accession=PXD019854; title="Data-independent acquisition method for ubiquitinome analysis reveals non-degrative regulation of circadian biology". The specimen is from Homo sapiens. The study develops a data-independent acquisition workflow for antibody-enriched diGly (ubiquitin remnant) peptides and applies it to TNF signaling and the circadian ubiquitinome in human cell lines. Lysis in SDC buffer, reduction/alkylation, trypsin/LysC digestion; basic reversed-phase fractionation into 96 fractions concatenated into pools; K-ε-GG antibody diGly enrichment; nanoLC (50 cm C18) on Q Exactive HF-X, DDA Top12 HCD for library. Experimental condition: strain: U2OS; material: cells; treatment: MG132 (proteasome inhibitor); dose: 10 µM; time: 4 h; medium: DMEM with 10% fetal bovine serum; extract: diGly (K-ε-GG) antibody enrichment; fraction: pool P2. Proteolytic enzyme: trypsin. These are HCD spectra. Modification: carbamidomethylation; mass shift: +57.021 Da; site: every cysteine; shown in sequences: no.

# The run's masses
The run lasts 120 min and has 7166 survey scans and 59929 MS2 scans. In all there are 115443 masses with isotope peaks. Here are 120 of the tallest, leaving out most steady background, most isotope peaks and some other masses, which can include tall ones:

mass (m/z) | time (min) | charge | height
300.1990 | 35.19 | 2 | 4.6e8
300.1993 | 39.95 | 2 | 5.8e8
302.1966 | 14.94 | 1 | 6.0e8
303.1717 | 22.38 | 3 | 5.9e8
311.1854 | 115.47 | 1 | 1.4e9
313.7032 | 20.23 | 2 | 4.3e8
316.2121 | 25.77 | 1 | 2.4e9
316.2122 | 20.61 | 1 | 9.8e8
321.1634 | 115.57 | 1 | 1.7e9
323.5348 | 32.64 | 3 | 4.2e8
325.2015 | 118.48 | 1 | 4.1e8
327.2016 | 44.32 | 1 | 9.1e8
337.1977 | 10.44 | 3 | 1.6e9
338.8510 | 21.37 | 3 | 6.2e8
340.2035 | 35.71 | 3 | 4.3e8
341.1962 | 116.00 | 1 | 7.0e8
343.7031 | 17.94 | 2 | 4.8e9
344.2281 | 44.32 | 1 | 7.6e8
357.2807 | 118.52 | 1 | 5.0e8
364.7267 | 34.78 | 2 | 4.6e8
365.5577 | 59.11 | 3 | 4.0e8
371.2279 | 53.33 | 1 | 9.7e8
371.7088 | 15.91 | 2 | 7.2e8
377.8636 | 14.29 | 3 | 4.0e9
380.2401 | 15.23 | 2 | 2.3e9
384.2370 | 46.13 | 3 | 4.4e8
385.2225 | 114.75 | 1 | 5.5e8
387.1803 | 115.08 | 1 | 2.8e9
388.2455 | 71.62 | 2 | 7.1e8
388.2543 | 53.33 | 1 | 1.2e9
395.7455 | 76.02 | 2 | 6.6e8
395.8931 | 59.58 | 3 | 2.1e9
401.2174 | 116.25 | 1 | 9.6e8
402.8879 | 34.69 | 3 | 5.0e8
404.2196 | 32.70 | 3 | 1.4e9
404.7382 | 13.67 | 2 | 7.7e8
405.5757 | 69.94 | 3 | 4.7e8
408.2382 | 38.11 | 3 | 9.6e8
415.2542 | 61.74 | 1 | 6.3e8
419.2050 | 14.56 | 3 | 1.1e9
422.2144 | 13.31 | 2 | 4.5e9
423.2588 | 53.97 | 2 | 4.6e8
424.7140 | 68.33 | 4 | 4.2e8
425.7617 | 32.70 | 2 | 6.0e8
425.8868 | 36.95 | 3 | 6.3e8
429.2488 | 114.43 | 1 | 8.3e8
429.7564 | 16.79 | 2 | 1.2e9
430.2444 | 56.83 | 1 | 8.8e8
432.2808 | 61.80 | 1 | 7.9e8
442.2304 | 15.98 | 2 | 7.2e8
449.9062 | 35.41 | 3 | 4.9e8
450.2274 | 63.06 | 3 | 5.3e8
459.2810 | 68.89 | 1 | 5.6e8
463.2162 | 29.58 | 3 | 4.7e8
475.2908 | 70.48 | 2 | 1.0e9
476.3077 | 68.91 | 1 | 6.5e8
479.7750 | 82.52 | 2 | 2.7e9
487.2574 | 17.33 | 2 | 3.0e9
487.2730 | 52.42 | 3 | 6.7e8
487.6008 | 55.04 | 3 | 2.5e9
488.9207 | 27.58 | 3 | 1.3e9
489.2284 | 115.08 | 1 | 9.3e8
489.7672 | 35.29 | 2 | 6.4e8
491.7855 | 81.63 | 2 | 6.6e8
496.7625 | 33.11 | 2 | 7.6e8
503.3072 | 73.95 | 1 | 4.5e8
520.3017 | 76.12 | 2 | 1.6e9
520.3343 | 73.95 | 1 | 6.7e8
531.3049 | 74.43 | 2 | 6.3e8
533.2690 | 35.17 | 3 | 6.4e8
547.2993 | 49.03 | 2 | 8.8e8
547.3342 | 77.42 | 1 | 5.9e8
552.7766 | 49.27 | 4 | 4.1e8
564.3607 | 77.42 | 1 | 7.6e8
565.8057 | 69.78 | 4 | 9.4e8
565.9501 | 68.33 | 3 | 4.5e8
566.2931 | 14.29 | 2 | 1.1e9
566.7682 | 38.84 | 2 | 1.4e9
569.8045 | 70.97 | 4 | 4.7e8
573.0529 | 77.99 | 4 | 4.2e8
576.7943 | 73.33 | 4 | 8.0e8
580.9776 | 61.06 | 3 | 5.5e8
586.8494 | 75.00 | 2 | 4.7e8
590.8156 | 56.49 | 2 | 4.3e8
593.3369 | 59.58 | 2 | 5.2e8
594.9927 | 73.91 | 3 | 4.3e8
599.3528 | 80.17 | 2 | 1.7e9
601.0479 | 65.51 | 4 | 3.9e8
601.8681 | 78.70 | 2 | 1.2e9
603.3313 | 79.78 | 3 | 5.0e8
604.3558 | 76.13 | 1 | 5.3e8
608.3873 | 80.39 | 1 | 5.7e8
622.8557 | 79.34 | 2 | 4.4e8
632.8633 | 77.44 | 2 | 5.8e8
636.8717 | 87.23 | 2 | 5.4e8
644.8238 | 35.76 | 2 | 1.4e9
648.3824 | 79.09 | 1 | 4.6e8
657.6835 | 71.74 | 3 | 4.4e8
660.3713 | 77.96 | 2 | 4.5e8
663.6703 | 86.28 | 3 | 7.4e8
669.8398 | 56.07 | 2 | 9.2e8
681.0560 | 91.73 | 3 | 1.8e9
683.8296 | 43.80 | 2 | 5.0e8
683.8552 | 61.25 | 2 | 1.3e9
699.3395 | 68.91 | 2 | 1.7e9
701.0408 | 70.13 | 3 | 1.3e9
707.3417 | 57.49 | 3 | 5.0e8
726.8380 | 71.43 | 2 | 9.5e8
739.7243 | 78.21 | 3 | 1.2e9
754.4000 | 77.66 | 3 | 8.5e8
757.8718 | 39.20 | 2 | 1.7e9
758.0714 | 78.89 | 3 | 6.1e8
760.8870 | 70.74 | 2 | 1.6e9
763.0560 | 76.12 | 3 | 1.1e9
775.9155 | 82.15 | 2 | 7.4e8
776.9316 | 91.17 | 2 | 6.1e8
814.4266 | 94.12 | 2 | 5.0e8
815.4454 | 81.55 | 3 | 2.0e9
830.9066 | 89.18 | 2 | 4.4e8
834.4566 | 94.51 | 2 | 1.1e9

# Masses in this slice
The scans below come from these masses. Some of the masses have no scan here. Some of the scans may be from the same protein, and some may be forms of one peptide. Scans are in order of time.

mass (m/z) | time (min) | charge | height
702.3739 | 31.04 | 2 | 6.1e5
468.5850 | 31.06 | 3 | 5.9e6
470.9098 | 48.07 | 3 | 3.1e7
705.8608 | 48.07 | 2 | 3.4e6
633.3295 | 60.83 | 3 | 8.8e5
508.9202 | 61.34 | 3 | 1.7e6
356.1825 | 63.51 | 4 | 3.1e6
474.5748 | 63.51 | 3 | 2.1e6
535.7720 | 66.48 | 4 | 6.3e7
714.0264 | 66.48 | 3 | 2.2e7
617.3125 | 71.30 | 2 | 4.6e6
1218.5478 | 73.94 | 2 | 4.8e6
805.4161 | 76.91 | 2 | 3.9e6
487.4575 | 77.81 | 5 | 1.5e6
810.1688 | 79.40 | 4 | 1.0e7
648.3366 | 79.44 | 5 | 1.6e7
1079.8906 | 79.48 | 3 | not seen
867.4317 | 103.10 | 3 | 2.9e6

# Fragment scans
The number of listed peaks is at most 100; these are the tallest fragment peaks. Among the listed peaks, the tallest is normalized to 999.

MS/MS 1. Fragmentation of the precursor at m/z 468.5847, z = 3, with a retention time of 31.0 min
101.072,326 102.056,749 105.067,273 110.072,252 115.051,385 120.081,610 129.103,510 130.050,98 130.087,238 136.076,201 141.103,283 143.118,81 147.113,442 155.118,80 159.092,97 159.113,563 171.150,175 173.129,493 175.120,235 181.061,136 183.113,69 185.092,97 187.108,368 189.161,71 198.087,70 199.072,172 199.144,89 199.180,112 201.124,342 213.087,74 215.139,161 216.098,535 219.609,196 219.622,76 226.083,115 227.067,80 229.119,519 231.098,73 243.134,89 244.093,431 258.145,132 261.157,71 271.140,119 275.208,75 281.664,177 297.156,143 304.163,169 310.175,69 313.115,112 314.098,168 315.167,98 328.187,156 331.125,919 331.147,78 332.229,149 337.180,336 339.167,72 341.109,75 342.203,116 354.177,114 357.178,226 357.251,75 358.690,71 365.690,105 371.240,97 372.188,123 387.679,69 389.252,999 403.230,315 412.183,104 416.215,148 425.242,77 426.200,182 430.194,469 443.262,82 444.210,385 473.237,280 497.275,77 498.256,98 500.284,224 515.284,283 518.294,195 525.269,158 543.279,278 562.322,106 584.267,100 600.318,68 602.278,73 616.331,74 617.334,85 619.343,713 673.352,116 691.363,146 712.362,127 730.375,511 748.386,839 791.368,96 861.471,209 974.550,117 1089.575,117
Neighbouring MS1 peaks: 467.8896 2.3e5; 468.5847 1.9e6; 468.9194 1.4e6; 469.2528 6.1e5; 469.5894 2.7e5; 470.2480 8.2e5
Leading candidate: VSQDLIETEK[GG]K
Match probability: 99%
Close rivals: n/a
From: Isoform 4 of Inhibitor of nuclear factor kappa-B kinase-interacting protein (IKBIP, Q70UQ0-4)
Ions assigned:
imm. Q 101.072
imm. E 102.056
y1-18 129.103
y1-17 130.087
y1 147.113
a2 159.113
b2 187.108
b3-18 297.156
y4^2 310.175
SQD-18 internal 313.115
b3 315.167
SQD internal 331.125
DLI internal 342.203
QDL internal 357.178
y5-18^2 365.690
y2-18 371.240
y2 389.252
b4-18 412.183
b4 430.194
SQDL internal 444.210
TEK[GG] internal 473.237
y3-18 500.284
a5 515.284
y3 518.294
b5-18 525.269
b5 543.279
y9-18^2 600.318
ETEK[GG] internal 602.278
y4 619.343
y5-18 730.375
y5 748.386
y6 861.471
y7 974.550
y8 1089.575

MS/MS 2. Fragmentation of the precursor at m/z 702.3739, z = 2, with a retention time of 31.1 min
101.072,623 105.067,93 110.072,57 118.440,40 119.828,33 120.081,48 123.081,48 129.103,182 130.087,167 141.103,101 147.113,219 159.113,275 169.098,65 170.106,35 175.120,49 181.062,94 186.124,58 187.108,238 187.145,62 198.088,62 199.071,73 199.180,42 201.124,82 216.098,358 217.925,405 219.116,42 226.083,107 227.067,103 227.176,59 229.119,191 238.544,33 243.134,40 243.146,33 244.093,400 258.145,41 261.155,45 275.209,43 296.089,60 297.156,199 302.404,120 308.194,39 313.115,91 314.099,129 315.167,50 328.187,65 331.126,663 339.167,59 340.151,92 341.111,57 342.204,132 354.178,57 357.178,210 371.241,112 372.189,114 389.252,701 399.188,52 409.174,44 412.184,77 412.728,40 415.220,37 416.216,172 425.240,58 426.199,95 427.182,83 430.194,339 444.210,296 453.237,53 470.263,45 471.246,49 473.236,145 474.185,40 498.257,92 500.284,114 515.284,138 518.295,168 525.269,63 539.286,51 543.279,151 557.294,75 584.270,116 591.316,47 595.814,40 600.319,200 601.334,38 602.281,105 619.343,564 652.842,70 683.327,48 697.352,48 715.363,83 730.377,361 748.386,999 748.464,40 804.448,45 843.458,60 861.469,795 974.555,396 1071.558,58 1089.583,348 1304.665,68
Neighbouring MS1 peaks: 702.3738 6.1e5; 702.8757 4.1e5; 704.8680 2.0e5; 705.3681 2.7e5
Same neutral mass as scan 1, at another charge and at about the same time. The peaks in common include scan 1's y1, y2, y3, y4, y5, y6, y7 and y8.
Leading candidate: VSQDLIETEK[GG]K
Match probability: 99%
Close rivals: n/a
From: Isoform 4 of Inhibitor of nuclear factor kappa-B kinase-interacting protein (IKBIP, Q70UQ0-4)
Ions assigned:
imm. Q 101.072
y1-18 129.103
y1-17 130.087
y1 147.113
a2 159.113
b2-18 169.098
b2 187.108
SQ-18 internal 198.088
LI-28 internal 199.180
DL-28 internal 201.124
SQ internal 216.098
LI internal 227.176
DL internal 229.119
IE internal 243.134
QD internal 244.093
b3-18 297.156
SQD-18 internal 313.115
b3 315.167
SQD internal 331.126
DLI internal 342.204
EK[GG]-18 internal 354.178
QDL internal 357.178
y2-18 371.241
EK[GG] internal 372.189
y2 389.252
b4-18 412.184
b4 430.194
SQDL internal 444.210
QDLI internal 470.263
DLIE internal 471.246
TEK[GG] internal 473.236
y3-18 500.284
a5 515.284
y3 518.295
b5-18 525.269
b5 543.279
y9-18^2 600.319
y4-18 601.334
ETEK[GG] internal 602.281
y4 619.343
y10^2 652.842
y5-18 730.377
y5 748.386
y6-18 843.458
y6 861.469
y7 974.555
y8 1089.583
y10 1304.665

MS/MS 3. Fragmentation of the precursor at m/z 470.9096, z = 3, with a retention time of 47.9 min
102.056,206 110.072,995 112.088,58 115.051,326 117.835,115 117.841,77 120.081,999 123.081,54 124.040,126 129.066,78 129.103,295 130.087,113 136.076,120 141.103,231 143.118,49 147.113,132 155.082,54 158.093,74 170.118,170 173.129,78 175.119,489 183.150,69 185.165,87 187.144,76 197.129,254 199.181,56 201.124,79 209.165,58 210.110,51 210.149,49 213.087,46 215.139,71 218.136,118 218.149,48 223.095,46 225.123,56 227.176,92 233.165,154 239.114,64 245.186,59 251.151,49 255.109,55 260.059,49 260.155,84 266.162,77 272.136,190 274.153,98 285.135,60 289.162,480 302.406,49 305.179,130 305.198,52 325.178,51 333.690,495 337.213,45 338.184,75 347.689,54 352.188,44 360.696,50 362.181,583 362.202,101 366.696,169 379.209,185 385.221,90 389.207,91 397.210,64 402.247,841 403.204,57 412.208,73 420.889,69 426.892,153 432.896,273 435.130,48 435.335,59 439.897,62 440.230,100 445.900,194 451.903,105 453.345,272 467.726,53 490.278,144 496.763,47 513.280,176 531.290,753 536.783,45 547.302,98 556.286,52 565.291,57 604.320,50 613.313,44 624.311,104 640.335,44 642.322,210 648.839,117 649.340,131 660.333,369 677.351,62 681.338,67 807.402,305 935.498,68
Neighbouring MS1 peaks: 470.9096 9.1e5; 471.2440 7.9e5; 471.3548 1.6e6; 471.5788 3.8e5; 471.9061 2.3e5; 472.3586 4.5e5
Leading candidate: [Gln->pyro-Glu]-QIHK[GG]FEELNR
Match probability: 99%
Close rivals: n/a
From: Eukaryotic translation initiation factor 3 subunit L (EIF3L, Q9Y262)
Ions assigned:
imm. E 102.056
imm. H 110.072
imm. R-17 112.088
imm. F 120.081
y1-17 158.093
y1 175.119
a2 197.129
b2 225.123
IH internal 251.151
y2-17 272.136
y2 289.162
b3 362.181
y3-17 385.221
y3 402.247
y4-18 513.280
y4 531.290
b4 604.320
y5-18 642.322
y5 660.333
y6 807.402

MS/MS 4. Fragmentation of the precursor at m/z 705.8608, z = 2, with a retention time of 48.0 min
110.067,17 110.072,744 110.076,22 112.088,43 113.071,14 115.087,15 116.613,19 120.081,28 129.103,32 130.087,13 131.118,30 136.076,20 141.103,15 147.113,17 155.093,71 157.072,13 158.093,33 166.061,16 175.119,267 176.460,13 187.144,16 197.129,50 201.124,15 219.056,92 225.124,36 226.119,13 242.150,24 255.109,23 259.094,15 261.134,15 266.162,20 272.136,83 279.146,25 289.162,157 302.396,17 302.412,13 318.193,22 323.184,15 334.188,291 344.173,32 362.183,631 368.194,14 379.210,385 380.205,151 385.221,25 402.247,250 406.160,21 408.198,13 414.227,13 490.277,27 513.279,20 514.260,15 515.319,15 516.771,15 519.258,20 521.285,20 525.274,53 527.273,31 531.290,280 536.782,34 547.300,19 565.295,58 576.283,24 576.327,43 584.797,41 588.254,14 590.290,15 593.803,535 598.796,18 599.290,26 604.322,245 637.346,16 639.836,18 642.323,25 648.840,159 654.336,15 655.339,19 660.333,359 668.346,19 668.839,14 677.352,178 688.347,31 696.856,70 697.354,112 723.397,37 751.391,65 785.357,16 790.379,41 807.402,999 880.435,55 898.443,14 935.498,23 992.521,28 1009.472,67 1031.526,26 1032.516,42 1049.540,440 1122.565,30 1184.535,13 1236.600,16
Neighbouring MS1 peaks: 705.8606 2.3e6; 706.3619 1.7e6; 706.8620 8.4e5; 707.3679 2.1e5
Same neutral mass as scan 3, at another charge and at about the same time. Shared peaks include scan 3's b3, b4, y1, y2, y3, y4, y5 and y6.
Leading candidate: [Gln->pyro-Glu]-QIHK[GG]FEELNR
Match probability: 99%
Close rivals: n/a
From: Eukaryotic translation initiation factor 3 subunit L (EIF3L, Q9Y262)
Ions assigned:
imm. H 110.072
imm. R-17 112.088
imm. F 120.081
y1-17 158.093
y1 175.119
a2 197.129
b2 225.124
EE internal 259.094
y2-17 272.136
y2 289.162
a3 334.188
b3-18 344.173
b3 362.183
HK[GG] internal 380.205
y3-17 385.221
y3 402.247
FEE internal 406.160
y4-18 513.279
y4-17 514.260
K[GG]FE internal 519.258
y7^2 525.274
HK[GG]F internal 527.273
y4 531.290
a4 576.327
y8-18^2 584.797
y8^2 593.803
b4 604.322
y5-18 642.323
y5 660.333
precursor-18^2 696.856
precursor-17^2 697.354
a5 723.397
b5 751.391
y6-17 790.379
y6 807.402
b6 880.435
b7 1009.472
y7-18 1031.526
y7-17 1032.516
y7 1049.540
b8 1122.565
b9 1236.600

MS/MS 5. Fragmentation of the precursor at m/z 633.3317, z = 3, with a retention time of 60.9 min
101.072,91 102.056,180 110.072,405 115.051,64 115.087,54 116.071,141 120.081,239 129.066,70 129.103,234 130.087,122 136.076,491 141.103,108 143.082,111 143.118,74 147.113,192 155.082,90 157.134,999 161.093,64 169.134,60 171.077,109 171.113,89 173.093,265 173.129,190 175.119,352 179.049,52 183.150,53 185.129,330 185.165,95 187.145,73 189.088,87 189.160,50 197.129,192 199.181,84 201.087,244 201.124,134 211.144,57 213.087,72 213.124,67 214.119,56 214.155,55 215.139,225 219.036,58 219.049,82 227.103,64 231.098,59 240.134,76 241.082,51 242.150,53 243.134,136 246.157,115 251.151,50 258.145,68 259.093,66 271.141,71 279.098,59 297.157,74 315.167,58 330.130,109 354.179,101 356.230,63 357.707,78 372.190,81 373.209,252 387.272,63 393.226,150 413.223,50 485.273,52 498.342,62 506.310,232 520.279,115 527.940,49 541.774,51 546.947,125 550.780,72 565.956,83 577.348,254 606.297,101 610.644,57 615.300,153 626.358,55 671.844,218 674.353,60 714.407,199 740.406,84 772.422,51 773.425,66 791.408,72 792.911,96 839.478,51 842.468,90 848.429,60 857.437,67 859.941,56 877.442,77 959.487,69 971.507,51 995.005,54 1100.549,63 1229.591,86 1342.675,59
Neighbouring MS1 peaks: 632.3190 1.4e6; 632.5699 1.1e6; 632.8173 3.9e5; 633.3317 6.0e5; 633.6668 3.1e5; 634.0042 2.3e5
Leading candidate: AIEK[GG]LEEEQHALFAR
Match probability: 99%
Close rivals: n/a
From: Isoform 4 of Inhibitor of nuclear factor kappa-B kinase-interacting protein (IKBIP, Q70UQ0-4)
Ions assigned:
imm. Q 101.072
imm. E 102.056
imm. H 110.072
imm. F 120.081
a2 157.134
y1 175.119
b2 185.129
y2 246.157
y6^2 357.707
y3 393.226
y7-17^2 413.223
IEK[GG] internal 485.273
y4 506.310
y9-18^2 541.774
y9^2 550.780
y5 577.348
y10-18^2 606.297
y10^2 615.300
y11^2 671.844
y6 714.407
y12^2 792.911
y7 842.468
y13-18^2 848.429
y13^2 857.437
y8 971.507
y9 1100.549
y10 1229.591
y11 1342.675

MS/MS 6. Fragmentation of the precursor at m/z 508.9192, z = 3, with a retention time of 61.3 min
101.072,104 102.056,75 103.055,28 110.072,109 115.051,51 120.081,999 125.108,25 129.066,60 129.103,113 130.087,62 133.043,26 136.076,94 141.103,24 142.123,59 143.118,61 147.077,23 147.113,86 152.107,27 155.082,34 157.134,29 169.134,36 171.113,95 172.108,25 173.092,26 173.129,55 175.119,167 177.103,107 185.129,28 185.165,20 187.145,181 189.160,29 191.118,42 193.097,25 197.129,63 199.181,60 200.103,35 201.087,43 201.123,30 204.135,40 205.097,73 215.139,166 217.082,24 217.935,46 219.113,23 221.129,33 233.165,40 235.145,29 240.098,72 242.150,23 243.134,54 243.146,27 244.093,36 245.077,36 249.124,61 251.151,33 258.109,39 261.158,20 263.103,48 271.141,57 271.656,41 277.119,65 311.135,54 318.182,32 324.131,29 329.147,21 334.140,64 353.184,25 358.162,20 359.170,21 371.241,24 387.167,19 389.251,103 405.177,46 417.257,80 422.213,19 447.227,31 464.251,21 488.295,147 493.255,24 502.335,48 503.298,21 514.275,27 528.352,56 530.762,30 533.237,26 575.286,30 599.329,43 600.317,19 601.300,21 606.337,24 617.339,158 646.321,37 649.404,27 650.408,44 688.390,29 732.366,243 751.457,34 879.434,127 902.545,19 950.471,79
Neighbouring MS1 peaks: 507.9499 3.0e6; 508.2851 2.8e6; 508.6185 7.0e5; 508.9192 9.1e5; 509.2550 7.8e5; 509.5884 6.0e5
Leading candidate: LGFEQAFDEAK[GG]R
Match probability: 99%
Close rivals: n/a
From: Rho guanine nucleotide exchange factor 17 (ARHGEF17, Q96PE2)
Ions assigned:
imm. Q 101.072
imm. E 102.056
imm. F 120.081
a2 143.118
b2 171.113
y1 175.119
EQA-18 internal 311.135
b3 318.182
EQA internal 329.147
GFE internal 334.140
FEQ-18 internal 387.167
FEQ internal 405.177
y2 417.257
b4 447.227
y3 488.295
y8-18^2 530.762
b5 575.286
y4-18 599.329
y4-17 600.317
y4 617.339
b6 646.321
y5 732.366
y6 879.434
y7 950.471

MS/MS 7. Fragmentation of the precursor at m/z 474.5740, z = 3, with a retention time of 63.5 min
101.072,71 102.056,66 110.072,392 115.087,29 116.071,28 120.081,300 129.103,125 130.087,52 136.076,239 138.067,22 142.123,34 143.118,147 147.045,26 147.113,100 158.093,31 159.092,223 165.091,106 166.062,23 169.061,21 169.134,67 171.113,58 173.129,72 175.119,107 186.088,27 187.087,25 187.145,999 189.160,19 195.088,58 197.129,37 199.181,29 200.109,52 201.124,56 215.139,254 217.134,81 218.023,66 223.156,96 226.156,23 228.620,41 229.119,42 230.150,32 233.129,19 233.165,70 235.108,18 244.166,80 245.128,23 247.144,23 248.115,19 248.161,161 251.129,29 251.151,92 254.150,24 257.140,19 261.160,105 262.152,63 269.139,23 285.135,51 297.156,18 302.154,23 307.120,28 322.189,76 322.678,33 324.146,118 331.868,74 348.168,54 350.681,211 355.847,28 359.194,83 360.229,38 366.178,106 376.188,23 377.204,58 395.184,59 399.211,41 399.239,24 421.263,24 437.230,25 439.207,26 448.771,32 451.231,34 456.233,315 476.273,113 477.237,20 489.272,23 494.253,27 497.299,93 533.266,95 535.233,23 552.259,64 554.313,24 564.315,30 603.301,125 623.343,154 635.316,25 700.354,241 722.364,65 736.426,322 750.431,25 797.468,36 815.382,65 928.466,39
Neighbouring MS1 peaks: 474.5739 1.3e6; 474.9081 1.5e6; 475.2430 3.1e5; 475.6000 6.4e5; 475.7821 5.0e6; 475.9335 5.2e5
Leading candidate: VAWHIDPFGHSR
Match probability: 99%
Close rivals: n/a
From: Lysosomal alpha-mannosidase (MAN2B1, O00754)
Ions assigned:
imm. H 110.072
imm. F 120.081
a2 143.118
y1-17 158.093
imm. W 159.092
b2 171.113
y1 175.119
y3^2 200.109
y4^2 228.620
y2-17 245.128
y2 262.152
y5^2 302.154
y6^2 350.681
y9^3 355.847
HID internal 366.178
AWH internal 395.184
y3 399.211
WHI internal 437.230
y4-17 439.207
y4 456.233
b4 494.253
y9^2 533.266
WHID internal 552.259
y5 603.301
y6 700.354
b6 722.364
y7 815.382
y8 928.466

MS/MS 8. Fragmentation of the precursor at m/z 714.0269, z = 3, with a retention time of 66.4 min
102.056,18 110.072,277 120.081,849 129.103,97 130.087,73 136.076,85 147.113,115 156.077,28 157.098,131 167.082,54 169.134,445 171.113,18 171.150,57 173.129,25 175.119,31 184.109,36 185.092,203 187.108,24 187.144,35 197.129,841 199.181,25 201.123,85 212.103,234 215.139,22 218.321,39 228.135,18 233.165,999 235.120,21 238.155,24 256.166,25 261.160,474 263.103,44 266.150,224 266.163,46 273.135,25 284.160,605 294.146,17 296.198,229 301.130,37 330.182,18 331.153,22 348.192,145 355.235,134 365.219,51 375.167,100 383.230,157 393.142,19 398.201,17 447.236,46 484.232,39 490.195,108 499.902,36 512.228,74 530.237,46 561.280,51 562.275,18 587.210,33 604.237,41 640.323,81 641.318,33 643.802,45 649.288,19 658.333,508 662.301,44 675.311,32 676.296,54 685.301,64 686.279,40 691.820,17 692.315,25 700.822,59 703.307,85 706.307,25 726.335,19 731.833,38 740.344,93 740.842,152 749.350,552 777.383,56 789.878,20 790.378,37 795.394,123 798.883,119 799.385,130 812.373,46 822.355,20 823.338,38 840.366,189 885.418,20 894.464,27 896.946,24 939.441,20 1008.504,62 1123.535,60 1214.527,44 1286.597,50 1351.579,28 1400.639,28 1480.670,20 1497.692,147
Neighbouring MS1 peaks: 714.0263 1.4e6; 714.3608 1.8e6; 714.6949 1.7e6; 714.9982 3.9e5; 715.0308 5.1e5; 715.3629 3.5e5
Leading candidate: FLSPVVPNYDNVHPNYHK
Match probability: 99%
Close rivals: n/a
From: Eukaryotic translation initiation factor 3 subunit L (EIF3L, Q9Y262)
Ions assigned:
imm. H 110.072
imm. F 120.081
y1-18 129.103
y1-17 130.087
imm. Y 136.076
y1 147.113
SP-28 internal 157.098
SP-18 internal 167.082
PV-28 internal 169.134
LS-28 internal 173.129
PN-28 internal 184.109
SP internal 185.092
PV internal 197.129
LS internal 201.123
PN internal 212.103
a2 233.165
HP internal 235.120
b2 261.160
SPV-18 internal 266.150
y2-18 266.163
YH-28 internal 273.135
SPV internal 284.160
PVV internal 296.198
YH internal 301.130
b3-18 330.182
b3 348.192
PNY internal 375.167
SPVV internal 383.230
NYD internal 393.142
y6^2 398.201
y3 447.236
PNYD internal 490.195
HPNY internal 512.228
y4 561.280
y9^2 562.275
PNYDN internal 604.237
y10^2 643.802
y5 658.333
y11-18^2 691.820
y11-17^2 692.315
y11^2 700.822
PNYDNV internal 703.307
y12-18^2 740.344
y12-17^2 740.842
y12^2 749.350
y13-18^2 789.878
y13-17^2 790.378
y6 795.394
y13^2 798.883
y13^2+i 799.385
y7 894.464
y15^2 896.946
y8 1008.504
y9 1123.535
y10 1286.597
y11 1400.639
y12-17 1480.670
y12 1497.692

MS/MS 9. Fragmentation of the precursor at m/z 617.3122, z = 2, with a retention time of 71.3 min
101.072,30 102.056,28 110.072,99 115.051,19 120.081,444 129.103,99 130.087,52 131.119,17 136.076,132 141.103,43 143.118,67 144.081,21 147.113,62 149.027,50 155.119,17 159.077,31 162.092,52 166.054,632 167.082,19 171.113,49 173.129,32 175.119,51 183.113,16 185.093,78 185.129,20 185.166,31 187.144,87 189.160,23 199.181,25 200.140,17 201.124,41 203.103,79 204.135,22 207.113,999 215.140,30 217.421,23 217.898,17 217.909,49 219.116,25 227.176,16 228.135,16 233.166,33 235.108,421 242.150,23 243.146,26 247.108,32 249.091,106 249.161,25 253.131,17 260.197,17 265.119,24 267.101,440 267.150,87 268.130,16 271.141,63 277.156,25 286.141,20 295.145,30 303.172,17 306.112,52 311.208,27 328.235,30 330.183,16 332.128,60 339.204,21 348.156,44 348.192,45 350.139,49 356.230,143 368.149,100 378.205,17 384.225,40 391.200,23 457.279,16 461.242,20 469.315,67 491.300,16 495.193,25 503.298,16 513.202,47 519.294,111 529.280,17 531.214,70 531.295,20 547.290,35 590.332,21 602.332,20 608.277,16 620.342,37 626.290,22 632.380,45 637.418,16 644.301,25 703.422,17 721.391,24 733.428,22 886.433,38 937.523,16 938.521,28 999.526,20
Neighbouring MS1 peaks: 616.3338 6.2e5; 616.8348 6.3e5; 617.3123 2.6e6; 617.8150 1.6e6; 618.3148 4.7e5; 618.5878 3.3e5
Leading candidate: SFLK[GG]LYTTM[Oxidation]
Match probability: 99%
Close rivals: n/a
From: Eukaryotic translation initiation factor 3 subunit L (EIF3L, Q9Y262)
Ions assigned:
y1-64 102.056
imm. F 120.081
imm. Y 136.076
y1 166.054
y2-64 203.103
a2 207.113
b2 235.108
YT-18 internal 247.108
y2-18 249.091
LY-28 internal 249.161
YT internal 265.119
y2 267.101
LY internal 277.156
LK[GG]-28 internal 328.235
b3-18 330.183
b3 348.192
y3-18 350.139
LK[GG] internal 356.230
y3 368.149
LYT internal 378.205
LK[GG]L internal 469.315
FLK[GG] internal 503.298
y4-18 513.202
K[GG]LY internal 519.294
y4 531.214
b4 590.332
K[GG]LYT internal 620.342
y5-18 626.290
LK[GG]LY internal 632.380
y5 644.301
b5 703.422
y6 886.433
y7 999.526

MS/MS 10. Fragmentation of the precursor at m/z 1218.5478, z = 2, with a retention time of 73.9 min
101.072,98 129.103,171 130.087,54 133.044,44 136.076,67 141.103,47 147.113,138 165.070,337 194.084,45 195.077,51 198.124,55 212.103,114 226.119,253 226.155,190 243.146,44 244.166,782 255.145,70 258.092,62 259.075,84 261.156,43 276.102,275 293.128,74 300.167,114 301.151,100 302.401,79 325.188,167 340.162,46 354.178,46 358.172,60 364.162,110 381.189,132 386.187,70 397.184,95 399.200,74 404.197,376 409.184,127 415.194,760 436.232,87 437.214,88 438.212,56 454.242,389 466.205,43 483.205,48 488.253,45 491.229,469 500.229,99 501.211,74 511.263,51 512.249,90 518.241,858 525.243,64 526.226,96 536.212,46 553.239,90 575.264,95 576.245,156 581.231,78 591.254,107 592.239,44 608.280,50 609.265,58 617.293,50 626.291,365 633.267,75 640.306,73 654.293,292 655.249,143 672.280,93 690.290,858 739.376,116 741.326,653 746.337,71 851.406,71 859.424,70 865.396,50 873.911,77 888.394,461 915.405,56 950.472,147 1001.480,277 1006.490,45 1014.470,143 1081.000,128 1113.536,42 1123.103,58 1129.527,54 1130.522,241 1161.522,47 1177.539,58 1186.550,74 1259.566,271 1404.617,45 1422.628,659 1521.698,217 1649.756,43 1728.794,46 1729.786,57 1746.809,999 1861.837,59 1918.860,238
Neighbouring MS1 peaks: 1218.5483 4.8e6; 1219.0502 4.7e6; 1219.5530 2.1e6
Leading candidate: M[Oxidation]QK[GG]GDPQVYEELFSYSCPK
Match probability: 99%
Close rivals: n/a
From: Eukaryotic translation initiation factor 3 subunit L (EIF3L, Q9Y262)
Ions assigned:
imm. Q 101.072
y1-18 129.103
y1-17 130.087
imm. C(cam) 133.044
imm. Y 136.076
y1 147.113
PQ-28 internal 198.124
b2-64 212.103
PQ internal 226.119
y2-18 226.155
y2 244.166
b2-18 258.092
b2-17 259.075
b2 276.102
K[GG]G internal 300.167
PQV internal 325.188
y3-18 386.187
y3 404.197
K[GG]GD internal 415.194
b3-64 454.242
PQVY internal 488.253
y4 491.229
b3-18 500.229
b3-17 501.211
b4-64 511.263
K[GG]GDP internal 512.249
b3 518.241
b4 575.264
PQVYE internal 617.293
b5-64 626.291
y5 654.293
b5-18 672.280
b5 690.290
y6 741.326
PQVYEE internal 746.337
b7-64 851.406
y14-17^2 865.396
y14^2 873.911
y7 888.394
b7 915.405
b8-64 950.472
y8 1001.480
b8 1014.470
y17^2 1081.000
b9-64 1113.536
y9 1130.522
b9 1177.539
precursor-64^2 1186.550
y10 1259.566
y11-18 1404.617
y11 1422.628
y12 1521.698
y13 1649.756
y14-18 1728.794
y14-17 1729.786
y14 1746.809
y15 1861.837
y16 1918.860

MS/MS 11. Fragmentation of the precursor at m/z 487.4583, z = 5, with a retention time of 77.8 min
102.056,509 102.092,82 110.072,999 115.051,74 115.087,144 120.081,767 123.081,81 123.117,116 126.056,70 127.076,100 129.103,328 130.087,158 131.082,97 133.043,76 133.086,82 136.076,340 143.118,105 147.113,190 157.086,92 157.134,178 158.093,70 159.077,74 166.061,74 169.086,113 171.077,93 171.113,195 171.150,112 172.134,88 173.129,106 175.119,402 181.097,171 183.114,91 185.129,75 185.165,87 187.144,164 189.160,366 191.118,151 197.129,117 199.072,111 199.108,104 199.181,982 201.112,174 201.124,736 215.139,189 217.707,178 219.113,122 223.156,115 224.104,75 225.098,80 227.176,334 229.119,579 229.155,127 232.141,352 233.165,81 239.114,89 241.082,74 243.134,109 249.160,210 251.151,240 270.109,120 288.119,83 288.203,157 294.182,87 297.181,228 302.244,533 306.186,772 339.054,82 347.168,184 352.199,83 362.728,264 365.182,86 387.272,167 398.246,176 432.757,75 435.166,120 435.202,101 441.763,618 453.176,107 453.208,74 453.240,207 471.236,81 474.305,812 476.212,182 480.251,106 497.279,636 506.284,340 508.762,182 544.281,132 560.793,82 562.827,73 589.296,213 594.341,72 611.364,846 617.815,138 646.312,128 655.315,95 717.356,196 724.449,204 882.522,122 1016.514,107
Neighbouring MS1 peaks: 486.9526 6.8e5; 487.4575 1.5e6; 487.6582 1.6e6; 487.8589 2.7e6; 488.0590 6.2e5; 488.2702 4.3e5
Leading candidate: VEECK[GG]THLPTIESAIHSVLR
Match probability: 99%
Close rivals: n/a
From: Isoform 4 of Inhibitor of nuclear factor kappa-B kinase-interacting protein (IKBIP, Q70UQ0-4)
Ions assigned:
imm. E 102.056
imm. H 110.072
SA-28 internal 131.082
imm. C(cam) 133.043
AI-28 internal 157.134
y1-17 158.093
SA internal 159.077
PT-28 internal 171.113
y1 175.119
PT-18 internal 181.097
AI internal 185.129
TI-28 internal 187.144
TI-18 internal 197.129
PT internal 199.108
a2 201.124
TI internal 215.139
HL-28 internal 223.156
HS internal 225.098
b2 229.119
TH internal 239.114
IE internal 243.134
HL internal 251.151
ESA-18 internal 270.109
ESA internal 288.119
y2 288.203
y5-18^2 297.181
y5^2 306.186
THL internal 352.199
y6^2 362.728
y3 387.272
y7^2 398.246
y8-18^2 432.757
y8^2 441.763
y4 474.305
y9-18^2 497.279
y9^2 506.284
y10^2 562.827
y5-17 594.341
y5 611.364
b10-18^2 646.312
b10^2 655.315
y6 724.449
y8 882.522

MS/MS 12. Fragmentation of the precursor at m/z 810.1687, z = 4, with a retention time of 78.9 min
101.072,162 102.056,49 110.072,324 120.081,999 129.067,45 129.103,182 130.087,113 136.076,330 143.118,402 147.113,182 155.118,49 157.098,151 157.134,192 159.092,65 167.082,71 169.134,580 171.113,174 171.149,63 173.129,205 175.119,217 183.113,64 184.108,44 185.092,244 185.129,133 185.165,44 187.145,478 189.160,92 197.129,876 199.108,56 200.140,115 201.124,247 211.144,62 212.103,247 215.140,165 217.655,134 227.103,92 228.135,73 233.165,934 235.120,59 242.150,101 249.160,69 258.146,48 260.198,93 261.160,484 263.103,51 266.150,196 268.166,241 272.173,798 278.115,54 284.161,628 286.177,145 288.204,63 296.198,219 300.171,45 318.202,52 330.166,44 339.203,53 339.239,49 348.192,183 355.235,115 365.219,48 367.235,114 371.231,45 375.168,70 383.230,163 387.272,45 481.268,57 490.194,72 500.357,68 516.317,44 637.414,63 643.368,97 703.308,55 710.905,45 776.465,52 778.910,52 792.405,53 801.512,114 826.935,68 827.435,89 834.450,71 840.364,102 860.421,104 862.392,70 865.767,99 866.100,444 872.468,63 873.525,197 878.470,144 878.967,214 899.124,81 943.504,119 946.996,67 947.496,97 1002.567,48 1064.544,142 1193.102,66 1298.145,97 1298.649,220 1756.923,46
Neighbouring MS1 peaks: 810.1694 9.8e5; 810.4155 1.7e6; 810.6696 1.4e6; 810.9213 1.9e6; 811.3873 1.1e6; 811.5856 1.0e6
Compared with scan 8, this peptide measures about 1097.59 Da heavier. The peaks in common include scan 8's b2, b3 and y1. Shifted by that mass, divided by the ion's charge: that scan's y6^2 to 946.996 (y14^2 here), y12^2 to 1298.145 (y20^2 here).
Leading candidate: FLSPVVPNYDNVHPNYHK[GG]EPFLQQLK
Match probability: 90%
Close rivals: n/a
From: Eukaryotic translation initiation factor 3 subunit L (EIF3L, Q9Y262)
Ions assigned:
imm. Q 101.072
imm. E 102.056
imm. H 110.072
imm. F 120.081
y1-18 129.103
y1-17 130.087
imm. Y 136.076
y1 147.113
a2 233.165
y2 260.198
b2 261.160
SPV-18 internal 266.150
SPV internal 284.161
PVV internal 296.198
b3 348.192
y3-17 371.231
PNY internal 375.168
SPVV internal 383.230
PNYD internal 490.194
y4 516.317
PNYDNV internal 703.308
y6 776.465
y20^3 865.767
y7 873.525
y13^2 878.470
y13^2+i 878.967
y14^2 946.996
y14^2+i 947.496
y8 1002.567
y20^2 1298.145
y20^2+i 1298.649

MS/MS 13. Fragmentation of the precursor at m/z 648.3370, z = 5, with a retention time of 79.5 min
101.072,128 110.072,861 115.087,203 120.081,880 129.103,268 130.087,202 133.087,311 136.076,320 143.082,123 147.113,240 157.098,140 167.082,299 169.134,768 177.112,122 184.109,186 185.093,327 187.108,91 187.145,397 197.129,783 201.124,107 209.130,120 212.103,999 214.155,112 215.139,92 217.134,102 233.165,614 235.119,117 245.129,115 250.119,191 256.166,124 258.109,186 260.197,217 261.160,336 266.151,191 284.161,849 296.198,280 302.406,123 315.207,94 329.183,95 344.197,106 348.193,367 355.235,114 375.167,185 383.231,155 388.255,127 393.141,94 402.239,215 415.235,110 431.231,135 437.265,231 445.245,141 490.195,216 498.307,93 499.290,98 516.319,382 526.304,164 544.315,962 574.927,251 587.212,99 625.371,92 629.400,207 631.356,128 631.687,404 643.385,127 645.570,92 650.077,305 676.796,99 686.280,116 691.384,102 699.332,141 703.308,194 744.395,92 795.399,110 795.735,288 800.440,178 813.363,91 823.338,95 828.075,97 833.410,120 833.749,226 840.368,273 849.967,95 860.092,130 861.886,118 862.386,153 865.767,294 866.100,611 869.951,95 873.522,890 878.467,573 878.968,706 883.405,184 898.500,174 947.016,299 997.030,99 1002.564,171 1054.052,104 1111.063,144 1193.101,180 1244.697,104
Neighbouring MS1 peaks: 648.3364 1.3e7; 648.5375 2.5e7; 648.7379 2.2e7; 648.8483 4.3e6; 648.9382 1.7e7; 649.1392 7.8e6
The same neutral mass as scan 12, in a different charge state. The peaks in common include that scan's b3, y1, y2, y4, y7, y8, y13^2 and y20^3.
Leading candidate: FLSPVVPNYDNVHPNYHK[GG]EPFLQQLK
Match probability: 99%
Close rivals: n/a
From: Eukaryotic translation initiation factor 3 subunit L (EIF3L, Q9Y262)
Ions assigned:
imm. Q 101.072
imm. H 110.072
imm. F 120.081
y1-18 129.103
y1-17 130.087
imm. Y 136.076
y1 147.113
a2 233.165
y2 260.197
b2 261.160
SPV-18 internal 266.151
SPV internal 284.161
PVV internal 296.198
y5^2 315.207
b3 348.193
PNY internal 375.167
SPVV internal 383.231
y3 388.255
NYD internal 393.141
y7^2 437.265
b4 445.245
PNYD internal 490.195
y4-18 498.307
y4-17 499.290
y4 516.319
b5-18 526.304
b5 544.315
b6-18 625.371
y5 629.400
b6 643.385
y10^2 691.384
PNYDNV internal 703.308
y18^3 795.399
y18^3+i 795.735
y19^3 833.410
y19^3+i 833.749
y20^3 865.767
y20^3+i 866.100
y13-17^2 869.951
y7 873.522
y13^2 878.467
y13^2+i 878.968
PNYHK[GG]E internal 883.405
y8 1002.564
y17^2 1111.063
y9 1244.697

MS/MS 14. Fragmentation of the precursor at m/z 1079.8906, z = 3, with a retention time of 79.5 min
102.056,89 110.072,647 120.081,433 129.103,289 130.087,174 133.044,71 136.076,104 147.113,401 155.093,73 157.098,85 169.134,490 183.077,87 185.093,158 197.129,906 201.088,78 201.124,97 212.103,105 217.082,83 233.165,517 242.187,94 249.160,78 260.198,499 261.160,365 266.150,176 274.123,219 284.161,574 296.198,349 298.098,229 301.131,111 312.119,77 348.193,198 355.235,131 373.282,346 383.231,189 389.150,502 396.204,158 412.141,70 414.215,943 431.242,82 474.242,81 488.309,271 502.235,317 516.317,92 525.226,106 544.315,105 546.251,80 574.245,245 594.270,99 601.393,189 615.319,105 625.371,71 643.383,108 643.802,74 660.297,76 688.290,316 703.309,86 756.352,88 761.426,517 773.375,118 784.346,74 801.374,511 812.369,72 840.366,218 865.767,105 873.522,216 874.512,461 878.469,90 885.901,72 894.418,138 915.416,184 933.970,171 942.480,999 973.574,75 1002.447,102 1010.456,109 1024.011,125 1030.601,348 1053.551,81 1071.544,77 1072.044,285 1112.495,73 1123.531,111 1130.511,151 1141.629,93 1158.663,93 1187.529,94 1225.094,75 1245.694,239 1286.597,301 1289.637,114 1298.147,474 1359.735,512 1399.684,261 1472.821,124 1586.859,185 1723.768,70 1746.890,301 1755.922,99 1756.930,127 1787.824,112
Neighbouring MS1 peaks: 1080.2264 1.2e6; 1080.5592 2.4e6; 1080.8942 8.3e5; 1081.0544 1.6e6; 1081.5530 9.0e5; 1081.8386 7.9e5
Same neutral mass as scan 13, at another charge and at about the same time. Shared peaks include scan 13's b3, b5, b6, y1, y2, y4, y7 and y13^2.
Leading candidate: FLSPVVPNYDNVHPNYHK[GG]EPFLQQLK
Match probability: 90%
Close rivals: n/a
From: Eukaryotic translation initiation factor 3 subunit L (EIF3L, Q9Y262)
Ions assigned:
imm. E 102.056
imm. H 110.072
imm. F 120.081
y1-18 129.103
y1-17 130.087
imm. Y 136.076
y1 147.113
a2 233.165
y2-18 242.187
y2 260.198
b2 261.160
SPV-18 internal 266.150
SPV internal 284.161
PVV internal 296.198
b3 348.193
SPVV internal 383.231
y4 516.317
b5 544.315
b6-18 625.371
b6 643.383
PNYDNV internal 703.309
y7 873.522
y13^2 878.469
y16^2 1053.551
y20-17^2 1289.637
y20^2 1298.147
y13 1755.922
y13+i 1756.930
Apparently also in the isolation window: IYHCNINSQGVICLDILK (2+, m/z 1080.55): y3 373.282, b3 414.215, y4 488.309, b4 574.245, y5 601.393, b5 688.290, y6 761.426, b6 801.374, y7 874.512, b7 915.416, y8 973.574, b8 1002.447, y9 1030.601, b9 1130.511, y10 1158.663, b10 1187.529, y11 1245.694, b11 1286.597, y12 1359.735, b12 1399.684, y13 1472.821, y14 1586.859, y15 1746.890, b15 1787.824

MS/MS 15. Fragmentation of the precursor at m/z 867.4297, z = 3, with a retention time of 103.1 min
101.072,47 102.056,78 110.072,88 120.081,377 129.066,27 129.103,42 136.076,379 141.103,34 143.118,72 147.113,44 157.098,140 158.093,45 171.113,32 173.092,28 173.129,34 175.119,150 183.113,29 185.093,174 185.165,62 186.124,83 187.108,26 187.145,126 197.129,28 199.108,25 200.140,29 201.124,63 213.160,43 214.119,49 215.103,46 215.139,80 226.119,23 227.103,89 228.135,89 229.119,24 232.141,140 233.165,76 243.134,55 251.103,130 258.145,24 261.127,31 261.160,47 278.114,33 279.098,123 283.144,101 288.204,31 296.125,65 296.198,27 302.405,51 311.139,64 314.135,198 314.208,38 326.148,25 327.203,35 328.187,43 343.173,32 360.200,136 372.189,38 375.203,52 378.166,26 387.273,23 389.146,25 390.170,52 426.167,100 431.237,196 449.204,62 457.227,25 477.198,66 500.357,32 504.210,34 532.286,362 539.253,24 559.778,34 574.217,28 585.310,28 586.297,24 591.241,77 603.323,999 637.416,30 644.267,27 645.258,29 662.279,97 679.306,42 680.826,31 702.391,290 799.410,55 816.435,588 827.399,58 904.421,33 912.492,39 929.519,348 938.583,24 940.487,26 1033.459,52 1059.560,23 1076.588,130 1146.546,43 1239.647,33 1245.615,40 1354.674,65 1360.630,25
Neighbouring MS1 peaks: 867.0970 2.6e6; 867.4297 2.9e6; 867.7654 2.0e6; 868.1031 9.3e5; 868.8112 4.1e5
Leading candidate: SPEYNAK[GG]ELVDYFLNVATAQGR with an M+1 precursor
Match probability: 99%
Close rivals: n/a
From: Lysosomal alpha-mannosidase (MAN2B1, O00754)
Ions assigned:
imm. Q 101.072
imm. E 102.056
imm. F 120.081
imm. Y 136.076
VA-28 internal 143.118
a2 157.098
y1-17 158.093
VA internal 171.113
AT internal 173.092
y1 175.119
b2 185.093
LV-28 internal 185.165
NV-28 internal 186.124
VD-28 internal 187.108
PE-28 internal 199.108
LN-28 internal 200.140
LV internal 213.160
NV internal 214.119
VD internal 215.103
EL-28 internal 215.139
PE internal 227.103
LN internal 228.135
y2 232.141
FL-28 internal 233.165
EL internal 243.134
DY-28 internal 251.103
FL internal 261.160
YN internal 278.114
DY internal 279.098
YF-28 internal 283.144
b3-18 296.125
YF internal 311.139
b3 314.135
LNV internal 327.203
LVD internal 328.187
y3-17 343.173
y3 360.200
K[GG]E internal 372.189
FLN internal 375.203
VDY internal 378.166
PEY internal 390.170
DYF internal 426.167
y4 431.237
a4 449.204
ELVD internal 457.227
b4 477.198
PEYN internal 504.210
y5 532.286
DYFL internal 539.253
b5-17 574.217
y6-18 585.310
y6-17 586.297
b5 591.241
y6 603.323
b6-18 644.267
b6-17 645.258
b6 662.279
b11^2 680.826
y7 702.391
y8-17 799.410
y8 816.435
b7 904.421
y9-17 912.492
y9 929.519
b8 1033.459
y10-17 1059.560
y10 1076.588
b9 1146.546
y11 1239.647
b10 1245.615
y12 1354.674
b11 1360.630

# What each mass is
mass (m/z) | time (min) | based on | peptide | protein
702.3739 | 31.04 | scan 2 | VSQDLIETEK[GG]K | IKBIP
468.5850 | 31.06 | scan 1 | VSQDLIETEK[GG]K | IKBIP
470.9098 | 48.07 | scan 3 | [Gln->pyro-Glu]-QIHK[GG]FEELNR | EIF3L
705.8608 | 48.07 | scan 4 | [Gln->pyro-Glu]-QIHK[GG]FEELNR | EIF3L
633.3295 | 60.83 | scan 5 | AIEK[GG]LEEEQHALFAR | IKBIP
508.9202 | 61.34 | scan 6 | LGFEQAFDEAK[GG]R | ARHGEF17
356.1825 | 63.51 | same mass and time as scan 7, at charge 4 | VAWHIDPFGHSR | MAN2B1
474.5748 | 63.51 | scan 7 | VAWHIDPFGHSR | MAN2B1
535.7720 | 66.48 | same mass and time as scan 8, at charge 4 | FLSPVVPNYDNVHPNYHK | EIF3L
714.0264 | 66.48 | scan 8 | FLSPVVPNYDNVHPNYHK | EIF3L
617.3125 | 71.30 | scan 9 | SFLK[GG]LYTTM[Oxidation] | EIF3L
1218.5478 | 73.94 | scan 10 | M[Oxidation]QK[GG]GDPQVYEELFSYSCPK | EIF3L
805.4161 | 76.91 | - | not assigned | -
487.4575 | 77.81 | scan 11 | VEECK[GG]THLPTIESAIHSVLR | IKBIP
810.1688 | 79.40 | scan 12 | FLSPVVPNYDNVHPNYHK[GG]EPFLQQLK | EIF3L
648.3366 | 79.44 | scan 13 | FLSPVVPNYDNVHPNYHK[GG]EPFLQQLK | EIF3L
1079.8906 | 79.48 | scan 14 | FLSPVVPNYDNVHPNYHK[GG]EPFLQQLK | EIF3L
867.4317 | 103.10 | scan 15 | SPEYNAK[GG]ELVDYFLNVATAQGR with an M+1 precursor | MAN2B1

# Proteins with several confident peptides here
- Scans 1, 2, 5 and 11: 3 peptides of Isoform 4 of Inhibitor of nuclear factor kappa-B kinase-interacting protein (IKBIP, Q70UQ0-4). These scans cover residues 237-251 and 266-296 of its 377 residues.
- Scans 3, 4, 8, 9, 10, 12, 13 and 14: 5 peptides of Eukaryotic translation initiation factor 3 subunit L (EIF3L, Q9Y262). These scans cover residues 401-445, 462-470 and 546-555 of its 564 residues.
- Scans 7 and 15: 2 peptides of Lysosomal alpha-mannosidase (MAN2B1, O00754). These scans cover residues 191-202 and 284-305 of its 1011 residues.